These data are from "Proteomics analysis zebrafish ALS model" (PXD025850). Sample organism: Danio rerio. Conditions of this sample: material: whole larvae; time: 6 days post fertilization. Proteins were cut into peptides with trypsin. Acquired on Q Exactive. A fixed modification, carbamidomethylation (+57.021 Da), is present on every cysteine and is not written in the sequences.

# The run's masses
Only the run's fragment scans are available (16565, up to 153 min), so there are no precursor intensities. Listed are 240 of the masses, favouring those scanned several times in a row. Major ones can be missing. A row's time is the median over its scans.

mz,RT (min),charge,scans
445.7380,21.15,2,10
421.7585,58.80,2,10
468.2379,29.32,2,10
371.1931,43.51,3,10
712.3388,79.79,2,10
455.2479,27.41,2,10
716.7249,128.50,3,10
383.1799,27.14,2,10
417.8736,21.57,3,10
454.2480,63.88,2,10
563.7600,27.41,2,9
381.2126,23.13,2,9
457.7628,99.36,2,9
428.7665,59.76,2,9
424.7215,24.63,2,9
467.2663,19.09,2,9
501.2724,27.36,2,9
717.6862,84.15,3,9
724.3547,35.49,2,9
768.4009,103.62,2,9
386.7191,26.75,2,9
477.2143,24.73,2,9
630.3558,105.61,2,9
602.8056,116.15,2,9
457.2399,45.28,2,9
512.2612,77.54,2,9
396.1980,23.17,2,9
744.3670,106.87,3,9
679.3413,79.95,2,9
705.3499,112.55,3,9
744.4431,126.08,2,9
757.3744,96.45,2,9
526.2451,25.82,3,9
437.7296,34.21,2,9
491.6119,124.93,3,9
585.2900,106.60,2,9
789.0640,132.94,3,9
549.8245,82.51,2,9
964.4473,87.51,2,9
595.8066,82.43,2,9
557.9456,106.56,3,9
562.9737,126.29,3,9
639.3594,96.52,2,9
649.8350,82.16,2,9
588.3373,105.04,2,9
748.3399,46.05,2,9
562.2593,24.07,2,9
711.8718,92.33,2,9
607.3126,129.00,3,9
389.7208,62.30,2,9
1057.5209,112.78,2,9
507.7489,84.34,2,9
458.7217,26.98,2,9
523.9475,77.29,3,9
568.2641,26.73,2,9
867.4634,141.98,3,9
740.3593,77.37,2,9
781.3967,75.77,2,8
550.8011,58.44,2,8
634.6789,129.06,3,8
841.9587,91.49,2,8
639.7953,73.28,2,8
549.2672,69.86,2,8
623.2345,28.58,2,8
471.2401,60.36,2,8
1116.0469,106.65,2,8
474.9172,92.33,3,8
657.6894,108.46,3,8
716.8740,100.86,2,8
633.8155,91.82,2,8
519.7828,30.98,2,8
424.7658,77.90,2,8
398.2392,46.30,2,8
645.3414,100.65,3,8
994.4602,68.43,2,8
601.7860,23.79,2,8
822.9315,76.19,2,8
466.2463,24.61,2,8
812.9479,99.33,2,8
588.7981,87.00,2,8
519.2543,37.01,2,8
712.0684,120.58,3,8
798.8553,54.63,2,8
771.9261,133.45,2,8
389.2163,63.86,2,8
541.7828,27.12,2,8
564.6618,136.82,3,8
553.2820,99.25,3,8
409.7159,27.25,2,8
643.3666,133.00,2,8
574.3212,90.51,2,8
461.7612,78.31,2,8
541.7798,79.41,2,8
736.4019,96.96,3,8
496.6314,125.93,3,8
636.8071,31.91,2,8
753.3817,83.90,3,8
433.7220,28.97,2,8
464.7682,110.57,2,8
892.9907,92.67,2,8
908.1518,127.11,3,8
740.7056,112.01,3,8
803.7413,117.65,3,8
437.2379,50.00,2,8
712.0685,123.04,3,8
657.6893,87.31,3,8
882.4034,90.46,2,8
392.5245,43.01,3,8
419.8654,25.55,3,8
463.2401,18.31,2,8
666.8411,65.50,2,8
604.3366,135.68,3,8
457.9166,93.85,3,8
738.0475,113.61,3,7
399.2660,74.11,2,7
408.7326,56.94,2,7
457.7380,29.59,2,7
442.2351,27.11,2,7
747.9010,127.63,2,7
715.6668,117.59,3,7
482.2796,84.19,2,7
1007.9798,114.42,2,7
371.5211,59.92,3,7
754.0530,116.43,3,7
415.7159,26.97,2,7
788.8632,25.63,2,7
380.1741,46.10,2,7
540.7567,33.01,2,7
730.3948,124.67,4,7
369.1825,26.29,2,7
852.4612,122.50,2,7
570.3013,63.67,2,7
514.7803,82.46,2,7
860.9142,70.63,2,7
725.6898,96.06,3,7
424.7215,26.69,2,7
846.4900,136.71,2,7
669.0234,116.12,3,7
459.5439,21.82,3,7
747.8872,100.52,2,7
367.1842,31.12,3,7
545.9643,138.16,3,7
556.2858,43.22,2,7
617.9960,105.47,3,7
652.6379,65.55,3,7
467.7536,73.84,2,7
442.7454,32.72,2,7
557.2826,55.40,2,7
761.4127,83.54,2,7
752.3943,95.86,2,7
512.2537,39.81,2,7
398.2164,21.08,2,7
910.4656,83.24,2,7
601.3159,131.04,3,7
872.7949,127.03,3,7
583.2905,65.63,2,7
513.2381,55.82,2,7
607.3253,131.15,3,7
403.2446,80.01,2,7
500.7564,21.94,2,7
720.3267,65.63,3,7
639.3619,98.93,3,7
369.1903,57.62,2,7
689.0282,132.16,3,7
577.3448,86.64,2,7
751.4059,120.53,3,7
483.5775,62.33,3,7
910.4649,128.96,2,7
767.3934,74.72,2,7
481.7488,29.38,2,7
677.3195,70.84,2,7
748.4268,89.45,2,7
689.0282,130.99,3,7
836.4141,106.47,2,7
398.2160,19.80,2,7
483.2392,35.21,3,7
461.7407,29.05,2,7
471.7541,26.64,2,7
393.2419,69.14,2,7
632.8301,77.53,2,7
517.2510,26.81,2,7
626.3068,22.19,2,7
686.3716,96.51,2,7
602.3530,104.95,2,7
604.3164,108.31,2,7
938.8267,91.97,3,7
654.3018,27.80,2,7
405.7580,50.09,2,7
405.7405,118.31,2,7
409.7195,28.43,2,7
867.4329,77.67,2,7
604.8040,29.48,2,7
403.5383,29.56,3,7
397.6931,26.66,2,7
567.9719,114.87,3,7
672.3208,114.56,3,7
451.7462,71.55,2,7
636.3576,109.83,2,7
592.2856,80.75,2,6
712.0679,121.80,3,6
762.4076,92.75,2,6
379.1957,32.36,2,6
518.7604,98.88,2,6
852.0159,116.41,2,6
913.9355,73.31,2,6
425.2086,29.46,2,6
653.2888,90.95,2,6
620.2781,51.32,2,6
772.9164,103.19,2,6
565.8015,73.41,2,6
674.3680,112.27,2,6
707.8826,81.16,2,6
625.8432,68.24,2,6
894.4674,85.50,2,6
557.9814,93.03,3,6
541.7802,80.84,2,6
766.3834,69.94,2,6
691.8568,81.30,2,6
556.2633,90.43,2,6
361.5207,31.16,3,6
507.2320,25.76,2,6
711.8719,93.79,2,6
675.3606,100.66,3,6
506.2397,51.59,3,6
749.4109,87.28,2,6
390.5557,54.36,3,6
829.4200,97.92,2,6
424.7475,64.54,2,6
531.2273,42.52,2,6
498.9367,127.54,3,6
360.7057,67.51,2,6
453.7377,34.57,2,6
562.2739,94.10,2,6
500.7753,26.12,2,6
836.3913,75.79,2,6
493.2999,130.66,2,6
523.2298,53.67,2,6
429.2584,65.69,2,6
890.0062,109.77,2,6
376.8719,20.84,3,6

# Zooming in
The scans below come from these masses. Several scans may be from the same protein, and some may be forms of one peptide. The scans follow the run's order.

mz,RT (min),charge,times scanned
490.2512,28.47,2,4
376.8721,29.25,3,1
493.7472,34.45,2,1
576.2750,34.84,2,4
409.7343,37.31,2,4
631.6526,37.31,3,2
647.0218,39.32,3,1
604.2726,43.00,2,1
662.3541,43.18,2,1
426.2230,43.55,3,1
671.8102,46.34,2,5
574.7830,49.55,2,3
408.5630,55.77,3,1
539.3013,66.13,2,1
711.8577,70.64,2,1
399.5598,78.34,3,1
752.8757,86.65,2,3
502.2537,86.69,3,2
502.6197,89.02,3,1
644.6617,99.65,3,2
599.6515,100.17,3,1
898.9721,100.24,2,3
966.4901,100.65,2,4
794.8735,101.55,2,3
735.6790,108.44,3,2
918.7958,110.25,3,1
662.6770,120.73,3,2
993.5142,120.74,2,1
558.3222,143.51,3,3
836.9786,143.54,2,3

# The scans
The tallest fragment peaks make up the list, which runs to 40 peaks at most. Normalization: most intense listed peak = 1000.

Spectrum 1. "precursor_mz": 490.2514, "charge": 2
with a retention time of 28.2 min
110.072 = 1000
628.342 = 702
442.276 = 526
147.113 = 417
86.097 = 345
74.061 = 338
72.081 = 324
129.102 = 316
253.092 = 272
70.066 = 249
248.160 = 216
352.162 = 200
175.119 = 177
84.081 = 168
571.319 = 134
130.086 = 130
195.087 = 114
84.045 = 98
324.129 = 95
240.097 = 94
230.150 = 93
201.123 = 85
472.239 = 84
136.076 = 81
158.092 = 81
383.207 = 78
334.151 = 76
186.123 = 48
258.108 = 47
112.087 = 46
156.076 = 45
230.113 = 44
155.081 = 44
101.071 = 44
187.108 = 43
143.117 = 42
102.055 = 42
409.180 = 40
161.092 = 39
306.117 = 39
Candidate: VDHGEPIGR, 0.99
Source protein: Heat shock protein HSP 90-beta (hsp90ab1, O57521)
Fragment ions: P immonium at 70.066; V immonium at 72.081; E-H2O immonium at 84.045; L/I immonium at 86.097; E immonium at 102.055; H immonium at 110.072; R-NH3 immonium at 112.087; y(1)-NH3 at 158.092; y(1) at 175.119; a(2) at 187.108; internal HG at 195.087; internal DH at 253.092; internal HGE-H2O at 306.117; internal HGE at 324.129; b(3)-H2O at 334.151; b(3) at 352.162; y(7)++ at 383.207; b(4) at 409.180; y(4) at 442.276; y(5) at 571.319; y(6) at 628.342

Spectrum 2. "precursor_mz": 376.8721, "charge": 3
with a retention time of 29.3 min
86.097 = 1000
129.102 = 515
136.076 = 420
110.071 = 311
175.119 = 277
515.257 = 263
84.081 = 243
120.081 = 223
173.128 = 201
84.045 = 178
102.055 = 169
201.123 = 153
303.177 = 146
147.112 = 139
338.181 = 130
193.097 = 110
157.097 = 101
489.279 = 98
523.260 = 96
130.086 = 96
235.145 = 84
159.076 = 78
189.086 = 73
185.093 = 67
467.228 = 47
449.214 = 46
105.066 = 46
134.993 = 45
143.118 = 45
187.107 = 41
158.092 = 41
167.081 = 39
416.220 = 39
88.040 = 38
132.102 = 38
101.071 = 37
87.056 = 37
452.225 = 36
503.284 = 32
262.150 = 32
Candidate: ISPSTKPDGAR, 0.95
Source protein: Sushi domain-containing protein 2 isoform X1 (susd2, A0AC58JNN6)
Fragment ions: K-NH3 immonium at 84.081; L/I immonium at 86.097; D immonium at 88.040; y(1)-NH3 at 158.092; a(2) at 173.128; y(1) at 175.119; b(2) at 201.123; y(3) at 303.177; y(8)++ at 416.220; y(5) at 515.257

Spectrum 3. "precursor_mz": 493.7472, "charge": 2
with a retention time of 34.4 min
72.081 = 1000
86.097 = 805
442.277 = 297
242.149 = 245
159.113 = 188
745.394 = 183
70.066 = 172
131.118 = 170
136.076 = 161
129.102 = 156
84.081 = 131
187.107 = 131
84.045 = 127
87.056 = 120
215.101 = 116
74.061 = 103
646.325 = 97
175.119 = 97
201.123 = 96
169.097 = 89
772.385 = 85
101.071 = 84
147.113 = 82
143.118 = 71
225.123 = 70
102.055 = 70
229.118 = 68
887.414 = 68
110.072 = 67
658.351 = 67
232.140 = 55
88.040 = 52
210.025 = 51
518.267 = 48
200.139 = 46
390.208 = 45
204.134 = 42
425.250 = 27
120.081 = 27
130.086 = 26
Candidate: VDNSEPIGR, 0.99
Source protein: a variant or close relative of Heat shock protein HSP 90-beta (hsp90ab1, O57521)
Fragment ions: P immonium at 70.066; V immonium at 72.081; E-H2O immonium at 84.045; L/I immonium at 86.097; N immonium at 87.056; D immonium at 88.040; E immonium at 102.055; y(1) at 175.119; a(2) at 187.107; b(2) at 215.101; y(2) at 232.140; y(4)-NH3 at 425.250; y(4) at 442.277; y(6) at 658.351; y(7) at 772.385; y(8) at 887.414
Probable second peptide in the scan: LQVQQGTGR [z=2] - b(2) at 242.149; y(4) at 390.208; y(5) at 518.267; y(6) at 646.325; y(7) at 745.394

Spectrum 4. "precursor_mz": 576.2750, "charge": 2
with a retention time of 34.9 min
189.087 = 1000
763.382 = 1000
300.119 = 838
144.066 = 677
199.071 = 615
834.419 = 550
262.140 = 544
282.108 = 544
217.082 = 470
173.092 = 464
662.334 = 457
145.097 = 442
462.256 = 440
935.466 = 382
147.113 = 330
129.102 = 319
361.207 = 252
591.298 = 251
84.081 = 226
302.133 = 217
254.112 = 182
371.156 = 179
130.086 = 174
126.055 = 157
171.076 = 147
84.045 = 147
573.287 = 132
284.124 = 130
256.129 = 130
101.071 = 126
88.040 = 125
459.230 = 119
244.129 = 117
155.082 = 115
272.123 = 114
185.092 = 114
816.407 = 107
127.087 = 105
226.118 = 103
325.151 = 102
Candidate: DTTATAETVDK, 0.99
Source protein: Very long-chain specific acyl-CoA dehydrogenase, mitochondrial (acadvl, A0AB32TU96)
Fragment ions: E-H2O immonium at 84.045; K-NH3 immonium at 84.081; a(1) at 88.040; y(1)-H2O at 129.102; y(1)-NH3 at 130.086; internal TA-CO at 145.097; y(1) at 147.113; internal TA-H2O at 155.082; internal TA at 173.092; a(2) at 189.087; b(2)-H2O at 199.071; b(2) at 217.082; y(2)-H2O at 244.129; y(2) at 262.140; internal TAE-H2O at 284.124; b(3)-H2O at 300.119; internal TAE at 302.133; y(3) at 361.207; b(4)-H2O at 371.156; y(9)-H2O++ at 459.230; y(4) at 462.256; y(5)-H2O at 573.287; y(5) at 591.298; y(6) at 662.334; y(7) at 763.382; y(8)-H2O at 816.407; y(8) at 834.419; y(9) at 935.466

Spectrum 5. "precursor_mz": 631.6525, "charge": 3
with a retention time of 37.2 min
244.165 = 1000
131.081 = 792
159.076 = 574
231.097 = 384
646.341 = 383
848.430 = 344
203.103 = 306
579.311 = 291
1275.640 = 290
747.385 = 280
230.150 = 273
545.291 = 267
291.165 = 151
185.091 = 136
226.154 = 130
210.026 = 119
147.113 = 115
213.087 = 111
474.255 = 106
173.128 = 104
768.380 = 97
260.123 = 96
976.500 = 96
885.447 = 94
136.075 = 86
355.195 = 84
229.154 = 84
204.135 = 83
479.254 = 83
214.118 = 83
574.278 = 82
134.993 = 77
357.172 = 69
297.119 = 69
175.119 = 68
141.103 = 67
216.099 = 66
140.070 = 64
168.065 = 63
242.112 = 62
Candidate: SATETKPTTQTTTATEPK, 0.99
Source protein: Zgc:152778 (znf185, A0JMB8)
Fragment ions: a(2) at 131.081; y(1) at 147.113; b(2) at 159.076; internal TT-H2O at 185.091; internal TT at 203.103; internal TE-H2O at 213.087; y(2)-H2O at 226.154; internal TK at 230.150; internal TE at 231.097; b(3)-H2O at 242.112; y(2) at 244.165; b(3) at 260.123; y(3)-H2O at 355.195; y(4) at 474.255; y(5) at 545.291; y(6) at 646.341; y(7) at 747.385; y(8) at 848.430; y(9) at 976.500; y(12) at 1275.640

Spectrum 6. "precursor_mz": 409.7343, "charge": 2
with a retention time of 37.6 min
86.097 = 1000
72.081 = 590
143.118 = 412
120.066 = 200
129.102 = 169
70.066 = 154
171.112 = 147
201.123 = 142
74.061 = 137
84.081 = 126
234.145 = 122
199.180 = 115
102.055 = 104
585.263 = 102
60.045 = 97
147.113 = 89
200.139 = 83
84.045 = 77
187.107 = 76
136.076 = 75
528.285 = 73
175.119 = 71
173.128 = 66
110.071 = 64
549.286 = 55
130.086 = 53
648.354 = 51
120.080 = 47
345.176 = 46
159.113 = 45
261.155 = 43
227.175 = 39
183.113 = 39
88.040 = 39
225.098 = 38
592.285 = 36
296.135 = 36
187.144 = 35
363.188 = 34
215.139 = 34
Candidate: AVVSVESK, 0.99
Source protein: Very long-chain specific acyl-CoA dehydrogenase, mitochondrial (acadvl, A0AB32TU96)
Fragment ions: S immonium at 60.045; V immonium at 72.081; E-H2O immonium at 84.045; K-NH3 immonium at 84.081; E immonium at 102.055; y(1)-H2O at 129.102; y(1)-NH3 at 130.086; a(2) at 143.118; y(1) at 147.113; b(2) at 171.112; y(2) at 234.145; y(3)-H2O at 345.176; y(3) at 363.188; y(5) at 549.286; y(6) at 648.354

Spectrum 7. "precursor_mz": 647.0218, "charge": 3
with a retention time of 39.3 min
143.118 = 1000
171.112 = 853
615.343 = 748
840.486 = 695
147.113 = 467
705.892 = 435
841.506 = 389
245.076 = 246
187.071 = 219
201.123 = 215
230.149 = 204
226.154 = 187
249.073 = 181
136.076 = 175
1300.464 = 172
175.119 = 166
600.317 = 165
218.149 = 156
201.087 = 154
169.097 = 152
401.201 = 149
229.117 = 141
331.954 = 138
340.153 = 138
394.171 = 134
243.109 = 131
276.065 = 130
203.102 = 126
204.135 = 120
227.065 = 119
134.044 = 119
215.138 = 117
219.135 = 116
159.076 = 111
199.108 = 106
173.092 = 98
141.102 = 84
Candidate: AVETKPATTAEPKPTAQAK, 0.90
Source protein: Zgc:152778 (znf185, A0JMB8)
Fragment ions: internal PA-CO at 141.102; a(2) at 143.118; y(1) at 147.113; internal PA at 169.097; b(2) at 171.112; internal AT at 173.092; internal PT at 199.108; internal AE at 201.087; y(2)-NH3 at 201.123; internal TT at 203.102; y(2) at 218.149; internal KP at 226.154; internal VE at 229.117; internal TK at 230.149; b(4) at 401.201; y(6) at 615.343; y(8) at 840.486

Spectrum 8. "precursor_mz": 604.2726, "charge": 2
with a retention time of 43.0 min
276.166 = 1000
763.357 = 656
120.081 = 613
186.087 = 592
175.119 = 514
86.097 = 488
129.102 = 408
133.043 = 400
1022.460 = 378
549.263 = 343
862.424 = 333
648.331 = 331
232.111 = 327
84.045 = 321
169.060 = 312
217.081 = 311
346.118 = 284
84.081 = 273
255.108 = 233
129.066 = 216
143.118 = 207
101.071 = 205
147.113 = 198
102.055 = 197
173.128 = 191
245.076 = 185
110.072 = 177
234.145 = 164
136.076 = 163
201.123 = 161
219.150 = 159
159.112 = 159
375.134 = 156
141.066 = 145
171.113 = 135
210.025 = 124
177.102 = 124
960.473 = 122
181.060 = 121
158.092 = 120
Candidate: GQCVDVSADTR, 0.99
Source protein: 5,6-dihydroxyindole-2-carboxylic acid oxidase isoform X1 (tyrp1a, A0AC58G2C5)
Fragment ions: Q-NH3 immonium at 84.045; Q immonium at 101.071; C(cam) immonium at 133.043; a(2) at 158.092; b(2)-NH3 at 169.060; y(1) at 175.119; b(2) at 186.087; internal DT at 217.081; y(2) at 276.166; b(3) at 346.118; internal CVD at 375.134; y(5) at 549.263; y(6) at 648.331; y(7) at 763.357; y(8) at 862.424; y(9) at 1022.460

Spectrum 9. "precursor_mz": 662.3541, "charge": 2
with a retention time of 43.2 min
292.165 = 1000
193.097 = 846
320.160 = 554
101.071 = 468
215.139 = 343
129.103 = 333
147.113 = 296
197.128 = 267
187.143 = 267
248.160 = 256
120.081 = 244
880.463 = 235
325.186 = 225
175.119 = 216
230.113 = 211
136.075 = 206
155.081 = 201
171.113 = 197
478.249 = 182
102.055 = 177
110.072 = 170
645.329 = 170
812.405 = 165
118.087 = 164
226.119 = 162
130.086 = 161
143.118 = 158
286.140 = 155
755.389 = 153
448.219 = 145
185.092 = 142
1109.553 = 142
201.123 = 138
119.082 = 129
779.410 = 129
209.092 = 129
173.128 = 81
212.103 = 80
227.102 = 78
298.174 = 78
Candidate: LTTQTTTVTETK, 0.99
Source protein: Zgc:152778 (znf185, A0JMB8)
Fragment ions: Q immonium at 101.071; E immonium at 102.055; y(1)-H2O at 129.103; y(1)-NH3 at 130.086; y(1) at 147.113; a(2) at 187.143; b(2)-H2O at 197.128; b(2) at 215.139; y(2) at 248.160; b(3)-H2O at 298.174; y(4) at 478.249; y(7) at 779.410; y(8) at 880.463; y(10) at 1109.553

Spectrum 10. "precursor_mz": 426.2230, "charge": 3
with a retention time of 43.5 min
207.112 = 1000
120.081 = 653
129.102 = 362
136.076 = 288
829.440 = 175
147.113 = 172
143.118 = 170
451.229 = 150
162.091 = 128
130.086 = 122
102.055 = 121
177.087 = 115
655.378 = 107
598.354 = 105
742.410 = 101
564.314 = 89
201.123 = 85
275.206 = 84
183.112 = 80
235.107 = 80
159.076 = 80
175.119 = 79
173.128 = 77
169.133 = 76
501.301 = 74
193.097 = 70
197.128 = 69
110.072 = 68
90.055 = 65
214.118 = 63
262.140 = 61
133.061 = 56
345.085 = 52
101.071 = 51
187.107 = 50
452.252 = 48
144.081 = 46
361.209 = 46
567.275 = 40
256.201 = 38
Candidate: SFGGVSSGPPEKK, 0.99
Source protein: Very long-chain specific acyl-CoA dehydrogenase, mitochondrial (acadvl, A0AB32TU96)
Fragment ions: E immonium at 102.055; F immonium at 120.081; y(1)-H2O at 129.102; y(1)-NH3 at 130.086; y(1) at 147.113; internal VS at 187.107; a(2) at 207.112; internal GGV at 214.118; b(2) at 235.107; y(2) at 275.206; internal PPEK at 452.252; y(4) at 501.301; y(5) at 598.354; y(6) at 655.378; y(7) at 742.410; y(8) at 829.440

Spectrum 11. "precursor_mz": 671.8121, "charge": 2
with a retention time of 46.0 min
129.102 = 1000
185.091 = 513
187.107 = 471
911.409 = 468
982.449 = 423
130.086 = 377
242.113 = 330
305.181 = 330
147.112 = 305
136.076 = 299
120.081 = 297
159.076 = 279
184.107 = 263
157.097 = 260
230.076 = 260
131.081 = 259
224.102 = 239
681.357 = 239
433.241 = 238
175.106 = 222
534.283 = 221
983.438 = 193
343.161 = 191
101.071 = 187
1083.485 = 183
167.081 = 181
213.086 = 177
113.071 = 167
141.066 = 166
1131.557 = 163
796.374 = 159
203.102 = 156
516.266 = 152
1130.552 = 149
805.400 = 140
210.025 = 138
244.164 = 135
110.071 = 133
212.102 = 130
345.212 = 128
Candidate: GTTTADDFTQGTK, 0.99
Source protein: Dihydropyrimidinase-related protein 3 (dpysl3, Q52PJ5)
Fragment ions: Q immonium at 101.071; F immonium at 120.081; y(1)-H2O at 129.102; y(1)-NH3 at 130.086; a(2) at 131.081; b(2)-H2O at 141.066; y(1) at 147.112; b(2) at 159.076; internal TT-CO at 175.106; internal TT-H2O at 185.091; internal TT at 203.102; b(3)-H2O at 242.113; y(3) at 305.181; b(4)-H2O at 343.161; y(4) at 433.241; y(5) at 534.283; y(6) at 681.357; y(7) at 796.374; y(8) at 911.409; y(9) at 982.449; y(10) at 1083.485

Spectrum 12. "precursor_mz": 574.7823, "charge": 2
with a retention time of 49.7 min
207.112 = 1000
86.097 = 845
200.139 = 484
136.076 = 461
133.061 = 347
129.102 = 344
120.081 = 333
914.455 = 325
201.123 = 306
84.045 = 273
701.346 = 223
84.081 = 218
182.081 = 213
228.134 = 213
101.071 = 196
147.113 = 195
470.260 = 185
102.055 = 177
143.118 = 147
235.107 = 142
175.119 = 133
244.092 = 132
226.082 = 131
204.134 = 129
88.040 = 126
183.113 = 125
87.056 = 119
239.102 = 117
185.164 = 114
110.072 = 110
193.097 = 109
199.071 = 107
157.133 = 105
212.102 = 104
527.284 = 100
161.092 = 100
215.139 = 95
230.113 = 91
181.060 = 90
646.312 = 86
Compared with scan 10, this peptide measures about 128.10 Da lighter. Recurring here: that scan's b(2) and y(1). Shifted by that mass: scan 10's y(5) to 470.260 (y(4) here), y(6) to 527.284 (y(5) here), y(8) to 701.346 (y(7) here).
Candidate: SFGGVSSGPPEK, 0.90
Source protein: Very long-chain specific acyl-CoA dehydrogenase, mitochondrial (acadvl, A0AB32TU96)
Fragment ions: E-H2O immonium at 84.045; K-NH3 immonium at 84.081; E immonium at 102.055; F immonium at 120.081; y(1)-H2O at 129.102; y(1) at 147.113; a(2) at 207.112; b(2) at 235.107; y(4) at 470.260; y(5) at 527.284; y(7) at 701.346; y(10) at 914.455

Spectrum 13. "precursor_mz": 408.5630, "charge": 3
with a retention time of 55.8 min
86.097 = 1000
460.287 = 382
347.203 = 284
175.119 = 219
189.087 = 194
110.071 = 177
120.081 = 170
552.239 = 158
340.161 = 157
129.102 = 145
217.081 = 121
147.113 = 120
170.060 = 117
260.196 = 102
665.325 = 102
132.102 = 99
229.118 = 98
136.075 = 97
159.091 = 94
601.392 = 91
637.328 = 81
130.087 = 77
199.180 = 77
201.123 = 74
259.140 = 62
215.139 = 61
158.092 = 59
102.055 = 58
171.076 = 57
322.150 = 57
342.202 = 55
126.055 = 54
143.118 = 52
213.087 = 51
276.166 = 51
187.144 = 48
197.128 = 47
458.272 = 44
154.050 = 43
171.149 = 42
Candidate: TTHPDIVIATR, 0.99
Source protein: 5,6-dihydroxyindole-2-carboxylic acid oxidase isoform X1 (tyrp1a, A0AC58G2C5)
Fragment ions: L/I immonium at 86.097; H immonium at 110.071; y(1)-NH3 at 158.092; y(1) at 175.119; internal DI-CO at 201.123; internal PD at 213.087; internal DI at 229.118; y(2)-NH3 at 259.140; y(2) at 276.166; b(3)-H2O at 322.150; b(3) at 340.161; y(3) at 347.203; y(4) at 460.287; b(5) at 552.239; a(6) at 637.328; b(6) at 665.325

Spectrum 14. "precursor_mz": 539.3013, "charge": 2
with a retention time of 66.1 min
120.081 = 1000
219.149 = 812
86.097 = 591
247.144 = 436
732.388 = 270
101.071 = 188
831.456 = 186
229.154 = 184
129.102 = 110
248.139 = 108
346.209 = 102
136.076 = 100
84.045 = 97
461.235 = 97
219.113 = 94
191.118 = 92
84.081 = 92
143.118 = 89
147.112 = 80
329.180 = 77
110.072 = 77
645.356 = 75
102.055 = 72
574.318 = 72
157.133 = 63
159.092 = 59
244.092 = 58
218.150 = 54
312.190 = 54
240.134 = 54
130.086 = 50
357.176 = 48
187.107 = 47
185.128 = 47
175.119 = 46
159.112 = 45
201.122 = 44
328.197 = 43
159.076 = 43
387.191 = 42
Candidate: VFVSALDQAK, 0.99
Source protein: 5,6-dihydroxyindole-2-carboxylic acid oxidase isoform X1 (tyrp1a, A0AC58G2C5)
Fragment ions: Q-NH3 immonium at 84.045; K-NH3 immonium at 84.081; L/I immonium at 86.097; Q immonium at 101.071; F immonium at 120.081; y(1)-H2O at 129.102; y(1)-NH3 at 130.086; y(1) at 147.112; internal AL-CO at 157.133; internal SA at 159.076; internal VS-CO at 159.112; internal AL at 185.128; internal VS at 187.107; y(2)-NH3 at 201.122; y(2) at 218.150; a(2) at 219.149; internal DQ at 244.092; b(2) at 247.144; y(3)-H2O at 328.197; y(3)-NH3 at 329.180; b(3) at 346.209; internal LDQ at 357.176; y(4) at 461.235; y(5) at 574.318; y(6) at 645.356; b(7) at 732.388; y(8) at 831.456

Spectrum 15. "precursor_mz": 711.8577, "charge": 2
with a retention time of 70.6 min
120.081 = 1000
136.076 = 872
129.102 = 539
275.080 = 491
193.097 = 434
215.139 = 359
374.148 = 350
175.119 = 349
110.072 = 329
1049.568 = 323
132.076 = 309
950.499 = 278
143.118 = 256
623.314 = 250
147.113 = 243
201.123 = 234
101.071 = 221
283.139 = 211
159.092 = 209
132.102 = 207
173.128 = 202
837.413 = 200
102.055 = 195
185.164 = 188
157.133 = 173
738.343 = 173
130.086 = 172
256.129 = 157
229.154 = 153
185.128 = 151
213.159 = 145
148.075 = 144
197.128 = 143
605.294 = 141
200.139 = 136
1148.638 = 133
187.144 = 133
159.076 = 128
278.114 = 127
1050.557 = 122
Candidate: NCVVLVDSTPYR, 0.99
Source protein: Small ribosomal subunit protein eS8 (rps8, P62247)
Fragment ions: Y immonium at 136.076; y(1) at 175.119; b(2) at 275.080; b(3) at 374.148; y(5)-H2O at 605.294; y(5) at 623.314; y(6) at 738.343; y(7) at 837.413; y(8) at 950.499; y(9) at 1049.568; y(10) at 1148.638

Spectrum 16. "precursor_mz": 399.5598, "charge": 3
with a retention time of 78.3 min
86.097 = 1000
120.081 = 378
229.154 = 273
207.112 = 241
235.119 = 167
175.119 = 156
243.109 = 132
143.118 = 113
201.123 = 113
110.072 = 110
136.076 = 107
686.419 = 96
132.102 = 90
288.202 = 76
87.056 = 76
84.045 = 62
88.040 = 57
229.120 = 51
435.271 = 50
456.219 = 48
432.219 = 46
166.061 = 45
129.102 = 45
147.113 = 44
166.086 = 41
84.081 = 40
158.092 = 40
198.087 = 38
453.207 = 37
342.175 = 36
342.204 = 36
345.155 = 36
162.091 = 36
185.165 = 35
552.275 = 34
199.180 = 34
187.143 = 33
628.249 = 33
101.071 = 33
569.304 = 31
Candidate: IDIIPNVQER, 0.90
Source protein: Heat shock protein HSP 90-beta (hsp90ab1, O57521)
Fragment ions: E-H2O immonium at 84.045; L/I immonium at 86.097; N immonium at 87.056; D immonium at 88.040; Q immonium at 101.071; y(1)-NH3 at 158.092; y(1) at 175.119; a(2) at 201.123; b(2) at 229.120; internal NVQ at 342.175; b(3) at 342.204; y(3) at 432.219

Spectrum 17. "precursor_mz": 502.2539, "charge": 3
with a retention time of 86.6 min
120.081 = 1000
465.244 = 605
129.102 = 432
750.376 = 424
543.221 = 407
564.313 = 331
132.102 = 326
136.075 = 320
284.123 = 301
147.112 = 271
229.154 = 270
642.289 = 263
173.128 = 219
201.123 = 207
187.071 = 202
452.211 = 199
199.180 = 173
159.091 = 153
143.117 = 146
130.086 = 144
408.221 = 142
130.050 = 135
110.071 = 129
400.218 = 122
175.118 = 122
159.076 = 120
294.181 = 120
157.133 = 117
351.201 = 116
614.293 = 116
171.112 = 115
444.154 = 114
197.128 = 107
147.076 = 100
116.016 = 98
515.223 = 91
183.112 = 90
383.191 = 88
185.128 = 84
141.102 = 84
Candidate: VPADCVLGEVGGGFK, 0.99
Source protein: Very long-chain specific acyl-CoA dehydrogenase, mitochondrial (acadvl, A0AB32TU96)
Fragment ions: F immonium at 120.081; y(1)-H2O at 129.102; y(1)-NH3 at 130.086; internal LG-CO at 143.117; y(1) at 147.112; internal AD-CO at 159.076; internal LG at 171.112; internal AD at 187.071; b(2) at 197.128; internal PAD at 284.123; y(2) at 294.181; y(3) at 351.201; b(4) at 383.191; y(4) at 408.221; internal PADC at 444.154; y(5) at 465.244; a(5) at 515.223; b(5) at 543.221; y(6) at 564.313; a(6) at 614.293; b(6) at 642.289; y(8) at 750.376

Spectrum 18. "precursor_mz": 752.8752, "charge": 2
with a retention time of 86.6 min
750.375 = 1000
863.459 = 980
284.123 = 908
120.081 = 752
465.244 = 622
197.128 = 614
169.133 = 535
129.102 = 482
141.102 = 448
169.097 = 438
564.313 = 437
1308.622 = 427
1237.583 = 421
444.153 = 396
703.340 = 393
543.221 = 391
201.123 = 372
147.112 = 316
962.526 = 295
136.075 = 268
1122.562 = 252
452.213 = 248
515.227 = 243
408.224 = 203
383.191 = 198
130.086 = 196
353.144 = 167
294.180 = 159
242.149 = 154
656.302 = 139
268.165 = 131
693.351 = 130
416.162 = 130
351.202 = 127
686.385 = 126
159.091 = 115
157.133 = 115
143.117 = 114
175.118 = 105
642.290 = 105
Same neutral mass as scan 17, in a different charge state and at about the same time. The peaks in common include that scan's b(6), y(1), y(2), y(3), y(4), y(5), y(6) and y(8).
Candidate: VPADCVLGEVGGGFK, 0.99
Source protein: Very long-chain specific acyl-CoA dehydrogenase, mitochondrial (acadvl, A0AB32TU96)
Fragment ions: F immonium at 120.081; y(1)-H2O at 129.102; y(1)-NH3 at 130.086; internal PA-CO at 141.102; y(1) at 147.112; internal PA at 169.097; a(2) at 169.133; b(2) at 197.128; b(3) at 268.165; internal PAD at 284.123; y(2) at 294.180; y(3) at 351.202; b(4) at 383.191; y(4) at 408.224; internal PADC at 444.153; y(5) at 465.244; a(5) at 515.227; b(5) at 543.221; y(6) at 564.313; b(6) at 642.290; internal PADCVL at 656.302; y(7) at 693.351; y(14)++ at 703.340; y(8) at 750.375; y(9) at 863.459; y(10) at 962.526; y(11) at 1122.562; y(12) at 1237.583; y(13) at 1308.622

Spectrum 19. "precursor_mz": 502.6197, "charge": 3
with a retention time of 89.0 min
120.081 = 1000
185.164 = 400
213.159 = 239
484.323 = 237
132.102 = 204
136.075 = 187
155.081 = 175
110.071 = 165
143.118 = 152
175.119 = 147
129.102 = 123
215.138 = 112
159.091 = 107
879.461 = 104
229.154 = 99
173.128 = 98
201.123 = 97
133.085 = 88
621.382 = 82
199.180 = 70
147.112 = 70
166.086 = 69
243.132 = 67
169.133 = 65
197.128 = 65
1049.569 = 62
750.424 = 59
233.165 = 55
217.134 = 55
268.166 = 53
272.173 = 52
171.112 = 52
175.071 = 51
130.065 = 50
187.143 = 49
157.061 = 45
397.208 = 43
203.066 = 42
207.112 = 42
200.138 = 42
Candidate: VLFPGIEEHPVLR, 0.99
Source protein: Plexin-A4 (plxna4, Q6BEA0)
Fragment ions: H immonium at 110.071; F immonium at 120.081; internal GI-CO at 143.118; internal PG at 155.081; internal PV-CO at 169.133; internal GI at 171.112; y(1) at 175.119; a(2) at 185.164; internal PV at 197.128; b(2) at 213.159; internal IE-CO at 215.138; internal IE at 243.132; internal PGI at 268.166; internal PGIE at 397.208; y(4) at 484.323; y(5) at 621.382; y(6) at 750.424; y(7) at 879.461; y(9) at 1049.569

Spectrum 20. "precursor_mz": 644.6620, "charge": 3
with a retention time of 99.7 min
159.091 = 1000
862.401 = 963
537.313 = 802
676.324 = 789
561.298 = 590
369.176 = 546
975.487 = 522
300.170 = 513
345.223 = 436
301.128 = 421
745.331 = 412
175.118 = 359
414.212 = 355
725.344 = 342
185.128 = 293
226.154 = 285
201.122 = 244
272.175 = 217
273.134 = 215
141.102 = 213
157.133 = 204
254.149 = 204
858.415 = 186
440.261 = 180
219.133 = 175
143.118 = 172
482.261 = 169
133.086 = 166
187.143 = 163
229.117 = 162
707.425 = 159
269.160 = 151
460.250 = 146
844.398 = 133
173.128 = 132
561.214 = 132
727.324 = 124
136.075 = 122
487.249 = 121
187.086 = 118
Candidate: IAVGSDSDLVIWDTDAVR, 0.99
Source protein: Dihydropyrimidinase-related protein 3 (dpysl3, Q52PJ5)
Fragment ions: a(2) at 157.133; W immonium at 159.091; y(1) at 175.118; b(2) at 185.128; internal DL-CO at 201.122; internal DL at 229.117; internal IW-CO at 272.175; internal IW at 300.170; y(3) at 345.223; y(4) at 460.250; y(5) at 561.298; y(6) at 676.324; b(8)-H2O at 727.324; b(8) at 745.331; y(7)-H2O at 844.398; b(9) at 858.415; y(7) at 862.401; y(8) at 975.487

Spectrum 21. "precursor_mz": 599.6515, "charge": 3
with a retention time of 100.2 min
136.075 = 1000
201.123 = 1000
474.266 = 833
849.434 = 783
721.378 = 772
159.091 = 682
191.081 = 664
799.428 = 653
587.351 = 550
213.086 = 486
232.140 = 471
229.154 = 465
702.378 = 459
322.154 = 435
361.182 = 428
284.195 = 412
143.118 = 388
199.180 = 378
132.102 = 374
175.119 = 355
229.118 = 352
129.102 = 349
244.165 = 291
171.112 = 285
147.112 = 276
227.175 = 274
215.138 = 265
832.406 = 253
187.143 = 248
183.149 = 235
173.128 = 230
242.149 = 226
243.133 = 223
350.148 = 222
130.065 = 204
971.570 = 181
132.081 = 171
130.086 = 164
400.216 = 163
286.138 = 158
Candidate: IGIIGGSGLDDPDILEGR, 0.99
Source protein: S-methyl-5'-thioadenosine phosphorylase (mtap, Q7ZV22)
Fragment ions: a(2) at 143.118; b(2) at 171.112; y(1) at 175.119; y(2) at 232.140; b(3) at 284.195; internal GLD at 286.138; y(3) at 361.182; y(7)++ at 400.216; y(4) at 474.266; y(5) at 587.351; y(6) at 702.378; y(7) at 799.428

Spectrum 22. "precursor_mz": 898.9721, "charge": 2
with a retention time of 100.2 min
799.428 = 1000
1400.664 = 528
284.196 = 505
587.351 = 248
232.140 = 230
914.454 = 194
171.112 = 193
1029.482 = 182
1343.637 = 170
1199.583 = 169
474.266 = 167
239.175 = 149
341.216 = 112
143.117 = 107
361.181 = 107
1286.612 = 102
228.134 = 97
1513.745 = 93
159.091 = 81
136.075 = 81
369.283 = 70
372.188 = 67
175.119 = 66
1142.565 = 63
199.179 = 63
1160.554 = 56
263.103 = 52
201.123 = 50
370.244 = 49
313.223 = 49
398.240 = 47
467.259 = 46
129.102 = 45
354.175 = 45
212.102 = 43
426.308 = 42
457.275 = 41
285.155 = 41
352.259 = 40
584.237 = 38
Same neutral mass as scan 21, at another charge and at about the same time. Shared peaks include that scan's b(2), b(3), y(1), y(2), y(3), y(4), y(5) and y(7).
Candidate: IGIIGGSGLDDPDILEGR, 0.99
Source protein: S-methyl-5'-thioadenosine phosphorylase (mtap, Q7ZV22)
Fragment ions: a(2) at 143.117; b(2) at 171.112; y(1) at 175.119; internal IGG at 228.134; y(2) at 232.140; b(3) at 284.196; internal GIIG at 341.216; y(3) at 361.181; y(4) at 474.266; y(5) at 587.351; y(7) at 799.428; y(8) at 914.454; y(9) at 1029.482; y(10) at 1142.565; y(11) at 1199.583; y(12) at 1286.612; y(13) at 1343.637; y(14) at 1400.664; y(15) at 1513.745

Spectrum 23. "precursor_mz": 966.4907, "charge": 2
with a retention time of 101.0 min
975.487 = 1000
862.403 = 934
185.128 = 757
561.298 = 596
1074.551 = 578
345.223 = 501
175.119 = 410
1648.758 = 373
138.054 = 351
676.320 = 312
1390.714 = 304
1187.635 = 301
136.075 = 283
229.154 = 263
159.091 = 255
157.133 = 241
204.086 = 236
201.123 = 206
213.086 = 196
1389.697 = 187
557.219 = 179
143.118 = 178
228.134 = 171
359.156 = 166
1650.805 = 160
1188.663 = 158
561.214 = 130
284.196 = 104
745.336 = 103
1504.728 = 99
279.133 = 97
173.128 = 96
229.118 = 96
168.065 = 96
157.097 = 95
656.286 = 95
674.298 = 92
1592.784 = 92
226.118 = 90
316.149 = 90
Same neutral mass as scan 20, at another charge. The peaks in common include scan 20's b(2), b(8), y(1), y(3), y(5), y(6), y(7) and y(8).
Candidate: IAVGSDSDLVIWDTDAVR, 0.99
Source protein: Dihydropyrimidinase-related protein 3 (dpysl3, Q52PJ5)
Fragment ions: internal VG at 157.097; a(2) at 157.133; W immonium at 159.091; y(1) at 175.119; b(2) at 185.128; internal DL-CO at 201.123; internal AVG at 228.134; internal DL at 229.118; b(3) at 284.196; internal SDL at 316.149; y(3) at 345.223; internal VGSD at 359.156; y(5) at 561.298; y(6) at 676.320; b(8) at 745.336; y(7) at 862.403; y(8) at 975.487; y(9) at 1074.551; y(10) at 1187.635; y(12) at 1389.697; y(13) at 1504.728; y(15) at 1648.758

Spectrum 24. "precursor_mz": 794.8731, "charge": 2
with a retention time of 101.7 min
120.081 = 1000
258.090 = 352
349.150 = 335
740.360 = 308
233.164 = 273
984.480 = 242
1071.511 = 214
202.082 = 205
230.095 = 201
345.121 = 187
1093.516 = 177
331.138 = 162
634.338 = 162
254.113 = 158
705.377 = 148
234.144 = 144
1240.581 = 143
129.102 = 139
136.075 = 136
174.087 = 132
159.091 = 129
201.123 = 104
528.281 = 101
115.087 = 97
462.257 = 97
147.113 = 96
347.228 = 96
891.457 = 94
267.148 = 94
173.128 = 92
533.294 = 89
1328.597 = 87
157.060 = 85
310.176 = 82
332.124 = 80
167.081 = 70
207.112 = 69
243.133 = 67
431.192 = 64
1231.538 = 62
Candidate: FIPCSPFPDFAYK, 0.90
Source protein: Dihydropyrimidinase-related protein 3 (dpysl3, Q52PJ5)
Fragment ions: F immonium at 120.081; y(1)-H2O at 129.102; Y immonium at 136.075; y(1) at 147.113; a(2) at 233.164; y(2) at 310.176; internal PCS at 345.121; internal PDFA at 431.192; y(4) at 528.281; y(6) at 740.360; y(8) at 984.480; y(9) at 1071.511; y(10) at 1231.538; y(11) at 1328.597

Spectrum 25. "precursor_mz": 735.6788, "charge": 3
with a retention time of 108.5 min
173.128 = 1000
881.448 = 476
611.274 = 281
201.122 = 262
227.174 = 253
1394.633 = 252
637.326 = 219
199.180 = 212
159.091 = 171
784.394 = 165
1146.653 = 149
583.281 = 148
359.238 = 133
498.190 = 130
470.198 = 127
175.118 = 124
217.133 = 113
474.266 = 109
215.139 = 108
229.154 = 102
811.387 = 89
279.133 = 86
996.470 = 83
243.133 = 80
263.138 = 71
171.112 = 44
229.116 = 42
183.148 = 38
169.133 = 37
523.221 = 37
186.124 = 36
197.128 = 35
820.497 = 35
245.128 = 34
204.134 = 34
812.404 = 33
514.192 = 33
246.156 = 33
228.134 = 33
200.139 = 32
Candidate: SLGDTSHLPWDDPFYDIAR, 0.99
Source protein: Arhgap1 protein (arhgap1, Q568D8)
Fragment ions: W immonium at 159.091; internal LG at 171.112; a(2) at 173.128; y(1) at 175.118; b(2) at 201.122; internal PF-CO at 217.133; internal DI at 229.116; internal PF at 245.128; y(2) at 246.156; y(3) at 359.238; y(4) at 474.266; internal PWDD at 514.192; y(5) at 637.326; y(6) at 784.394; b(8) at 811.387; y(7) at 881.448; y(8) at 996.470; y(11) at 1394.633

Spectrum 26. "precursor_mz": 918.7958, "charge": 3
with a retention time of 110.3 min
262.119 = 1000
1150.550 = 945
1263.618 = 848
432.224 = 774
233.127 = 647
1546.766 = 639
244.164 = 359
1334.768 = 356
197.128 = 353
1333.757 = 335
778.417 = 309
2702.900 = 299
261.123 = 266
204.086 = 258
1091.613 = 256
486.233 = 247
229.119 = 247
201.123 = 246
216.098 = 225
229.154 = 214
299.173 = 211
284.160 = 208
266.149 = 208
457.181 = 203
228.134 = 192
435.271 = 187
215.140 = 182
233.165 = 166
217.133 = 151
Candidate: GQISTSQVFPYPSVLNEEQSQFLR, 0.90
Source protein: Very long-chain specific acyl-CoA dehydrogenase, mitochondrial (acadvl, A0AB32TU96)
Fragment ions: internal PSV-H2O at 266.149; internal PSV at 284.160; b(3) at 299.173; y(3) at 435.271; y(6) at 778.417; y(9) at 1150.550; y(10) at 1263.618; y(13) at 1546.766

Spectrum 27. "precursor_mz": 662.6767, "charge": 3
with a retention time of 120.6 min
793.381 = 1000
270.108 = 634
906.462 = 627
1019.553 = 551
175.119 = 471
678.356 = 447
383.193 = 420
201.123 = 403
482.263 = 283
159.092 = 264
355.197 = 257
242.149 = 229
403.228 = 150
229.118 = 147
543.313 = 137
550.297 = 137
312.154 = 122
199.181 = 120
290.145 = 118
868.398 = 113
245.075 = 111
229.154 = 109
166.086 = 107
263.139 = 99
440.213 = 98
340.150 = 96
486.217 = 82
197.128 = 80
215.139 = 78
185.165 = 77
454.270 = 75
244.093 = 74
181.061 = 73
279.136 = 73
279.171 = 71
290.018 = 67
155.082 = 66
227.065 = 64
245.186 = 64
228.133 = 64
Candidate: EDIQPGDIVLIDQFIDR, 0.99
Source protein: S-methyl-5'-thioadenosine phosphorylase (mtap, Q7ZV22)
Fragment ions: internal PG at 155.082; y(1) at 175.119; internal DI-CO at 201.123; b(2)-H2O at 227.065; internal DI at 229.118; internal IQ at 242.149; internal DQ at 244.093; b(2) at 245.075; internal PGD at 270.108; y(2) at 290.145; b(3)-H2O at 340.150; internal PGDI at 383.193; y(3) at 403.228; b(4) at 486.217; y(4) at 550.297; y(5) at 678.356; y(6) at 793.381; b(8) at 868.398; y(7) at 906.462; y(8) at 1019.553

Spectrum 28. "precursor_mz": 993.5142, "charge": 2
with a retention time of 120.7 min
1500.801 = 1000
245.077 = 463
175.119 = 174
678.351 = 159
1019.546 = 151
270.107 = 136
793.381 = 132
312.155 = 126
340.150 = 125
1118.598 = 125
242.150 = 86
The same neutral mass as scan 27, in a different charge state and at about the same time. Shared peaks include scan 27's b(2), y(1), y(5), y(6) and y(8).
Candidate: EDIQPGDIVLIDQFIDR, 0.90
Source protein: S-methyl-5'-thioadenosine phosphorylase (mtap, Q7ZV22)
Fragment ions: y(1) at 175.119; internal IQ at 242.150; b(2) at 245.077; internal PGD at 270.107; b(3)-H2O at 340.150; y(5) at 678.351; y(6) at 793.381; y(8) at 1019.546; y(13) at 1500.801

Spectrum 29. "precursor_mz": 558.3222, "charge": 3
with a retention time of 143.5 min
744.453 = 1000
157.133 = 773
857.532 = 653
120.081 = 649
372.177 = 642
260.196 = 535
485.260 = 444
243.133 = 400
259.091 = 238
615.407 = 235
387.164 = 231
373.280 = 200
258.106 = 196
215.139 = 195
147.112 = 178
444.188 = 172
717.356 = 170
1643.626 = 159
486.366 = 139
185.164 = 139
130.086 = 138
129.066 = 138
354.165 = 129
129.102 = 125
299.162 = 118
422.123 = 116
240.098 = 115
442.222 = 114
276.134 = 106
Candidate: AIEQFGAVIEELLLK, 0.99
Source protein: Very long-chain specific acyl-CoA dehydrogenase, mitochondrial (acadvl, A0AB32TU96)
Fragment ions: F immonium at 120.081; internal GA at 129.066; y(1)-H2O at 129.102; y(1)-NH3 at 130.086; y(1) at 147.112; a(2) at 157.133; internal IE-CO at 215.139; internal EQ-H2O at 240.098; internal IE at 243.133; internal EQ at 258.106; internal EE at 259.091; y(2) at 260.196; internal QF at 276.134; internal IEE-H2O at 354.165; internal IEE at 372.177; y(3) at 373.280; b(4) at 442.222; internal IEEL at 485.260; y(4) at 486.366; y(5) at 615.407; b(7) at 717.356; y(6) at 744.453; y(7) at 857.532

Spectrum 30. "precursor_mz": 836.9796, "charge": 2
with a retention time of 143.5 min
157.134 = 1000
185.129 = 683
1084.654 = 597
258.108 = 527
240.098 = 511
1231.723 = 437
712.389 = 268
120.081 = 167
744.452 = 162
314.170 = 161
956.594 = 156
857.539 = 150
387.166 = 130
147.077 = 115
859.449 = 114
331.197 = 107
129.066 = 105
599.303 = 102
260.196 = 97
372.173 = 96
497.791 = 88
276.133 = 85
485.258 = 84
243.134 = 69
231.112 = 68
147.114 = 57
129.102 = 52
The same neutral mass as scan 29, at another charge and at about the same time. Recurring here: scan 29's y(1), y(2), y(6) and y(7).
Candidate: AIEQFGAVIEELLLK, 0.99
Source protein: Very long-chain specific acyl-CoA dehydrogenase, mitochondrial (acadvl, A0AB32TU96)
Fragment ions: F immonium at 120.081; internal GA at 129.066; y(1)-H2O at 129.102; y(1) at 147.114; a(2) at 157.134; b(2) at 185.129; internal EQ-H2O at 240.098; internal IE at 243.134; internal EQ at 258.108; y(2) at 260.196; internal QF at 276.133; b(3) at 314.170; internal IEE at 372.173; internal IEEL at 485.258; y(6) at 744.452; y(7) at 857.539; y(8) at 956.594; y(10) at 1084.654; y(11) at 1231.723

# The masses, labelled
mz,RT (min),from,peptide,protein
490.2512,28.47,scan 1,VDHGEPIGR,hsp90ab1
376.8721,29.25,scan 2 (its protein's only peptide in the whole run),ISPSTKPDGAR,susd2 (rests on one peptide)
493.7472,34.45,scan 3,VDNSEPIGR,a variant or close relative of hsp90ab1
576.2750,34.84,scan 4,DTTATAETVDK,acadvl
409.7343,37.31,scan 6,AVVSVESK,acadvl
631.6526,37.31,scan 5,SATETKPTTQTTTATEPK,znf185
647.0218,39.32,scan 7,AVETKPATTAEPKPTAQAK,znf185
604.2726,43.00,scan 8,GQCVDVSADTR,tyrp1a
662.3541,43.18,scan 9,LTTQTTTVTETK,znf185
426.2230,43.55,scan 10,SFGGVSSGPPEKK,acadvl
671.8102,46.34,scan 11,GTTTADDFTQGTK,dpysl3
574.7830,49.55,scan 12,SFGGVSSGPPEK,acadvl
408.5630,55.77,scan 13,TTHPDIVIATR,tyrp1a
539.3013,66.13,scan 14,VFVSALDQAK,tyrp1a
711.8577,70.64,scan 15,NCVVLVDSTPYR,rps8
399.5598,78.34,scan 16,IDIIPNVQER,hsp90ab1
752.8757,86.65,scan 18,VPADCVLGEVGGGFK,acadvl
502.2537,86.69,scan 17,VPADCVLGEVGGGFK,acadvl
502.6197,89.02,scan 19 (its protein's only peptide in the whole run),VLFPGIEEHPVLR,plxna4 (rests on one peptide)
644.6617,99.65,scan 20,IAVGSDSDLVIWDTDAVR,dpysl3
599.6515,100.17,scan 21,IGIIGGSGLDDPDILEGR,mtap
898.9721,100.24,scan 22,IGIIGGSGLDDPDILEGR,mtap
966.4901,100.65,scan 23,IAVGSDSDLVIWDTDAVR,dpysl3
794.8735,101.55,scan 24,FIPCSPFPDFAYK,dpysl3
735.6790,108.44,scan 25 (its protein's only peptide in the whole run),SLGDTSHLPWDDPFYDIAR,arhgap1 (rests on one peptide)
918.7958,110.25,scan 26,GQISTSQVFPYPSVLNEEQSQFLR,acadvl
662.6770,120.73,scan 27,EDIQPGDIVLIDQFIDR,mtap
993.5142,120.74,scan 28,EDIQPGDIVLIDQFIDR,mtap
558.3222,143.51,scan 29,AIEQFGAVIEELLLK,acadvl
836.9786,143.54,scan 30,AIEQFGAVIEELLLK,acadvl

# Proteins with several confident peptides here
- Scans 1, 3 and 16: 3 peptides of Heat shock protein HSP 90-beta (hsp90ab1, O57521) or of its close relatives.
- Scans 4, 6, 10, 12, 17, 18, 26, 29 and 30: 7 peptides of Very long-chain specific acyl-CoA dehydrogenase, mitochondrial (acadvl, A0AB32TU96). These scans cover residues 58-76, 85-108, 292-304, 322-336 and 544-558 of its 659 residues.
- Scans 5, 7 and 9: 3 peptides of Zgc:152778 (znf185, A0JMB8). These scans cover residues 443-454, 479-496 and 586-604 of its 1092 residues.
- Scans 8, 13 and 14: 3 peptides of 5,6-dihydroxyindole-2-carboxylic acid oxidase isoform X1 (tyrp1a, A0AC58G2C5). These scans cover residues 56-66, 136-145 and 147-157 of its 524 residues.
- Scans 11, 20, 23 and 24: 3 peptides of Dihydropyrimidinase-related protein 3 (dpysl3, Q52PJ5). These scans cover residues 82-94, 401-418 and 468-480 of its 567 residues.
- Scans 21, 22, 27 and 28: 2 peptides of S-methyl-5'-thioadenosine phosphorylase (mtap, Q7ZV22). These scans cover residues 9-26 and 97-113 of its 280 residues.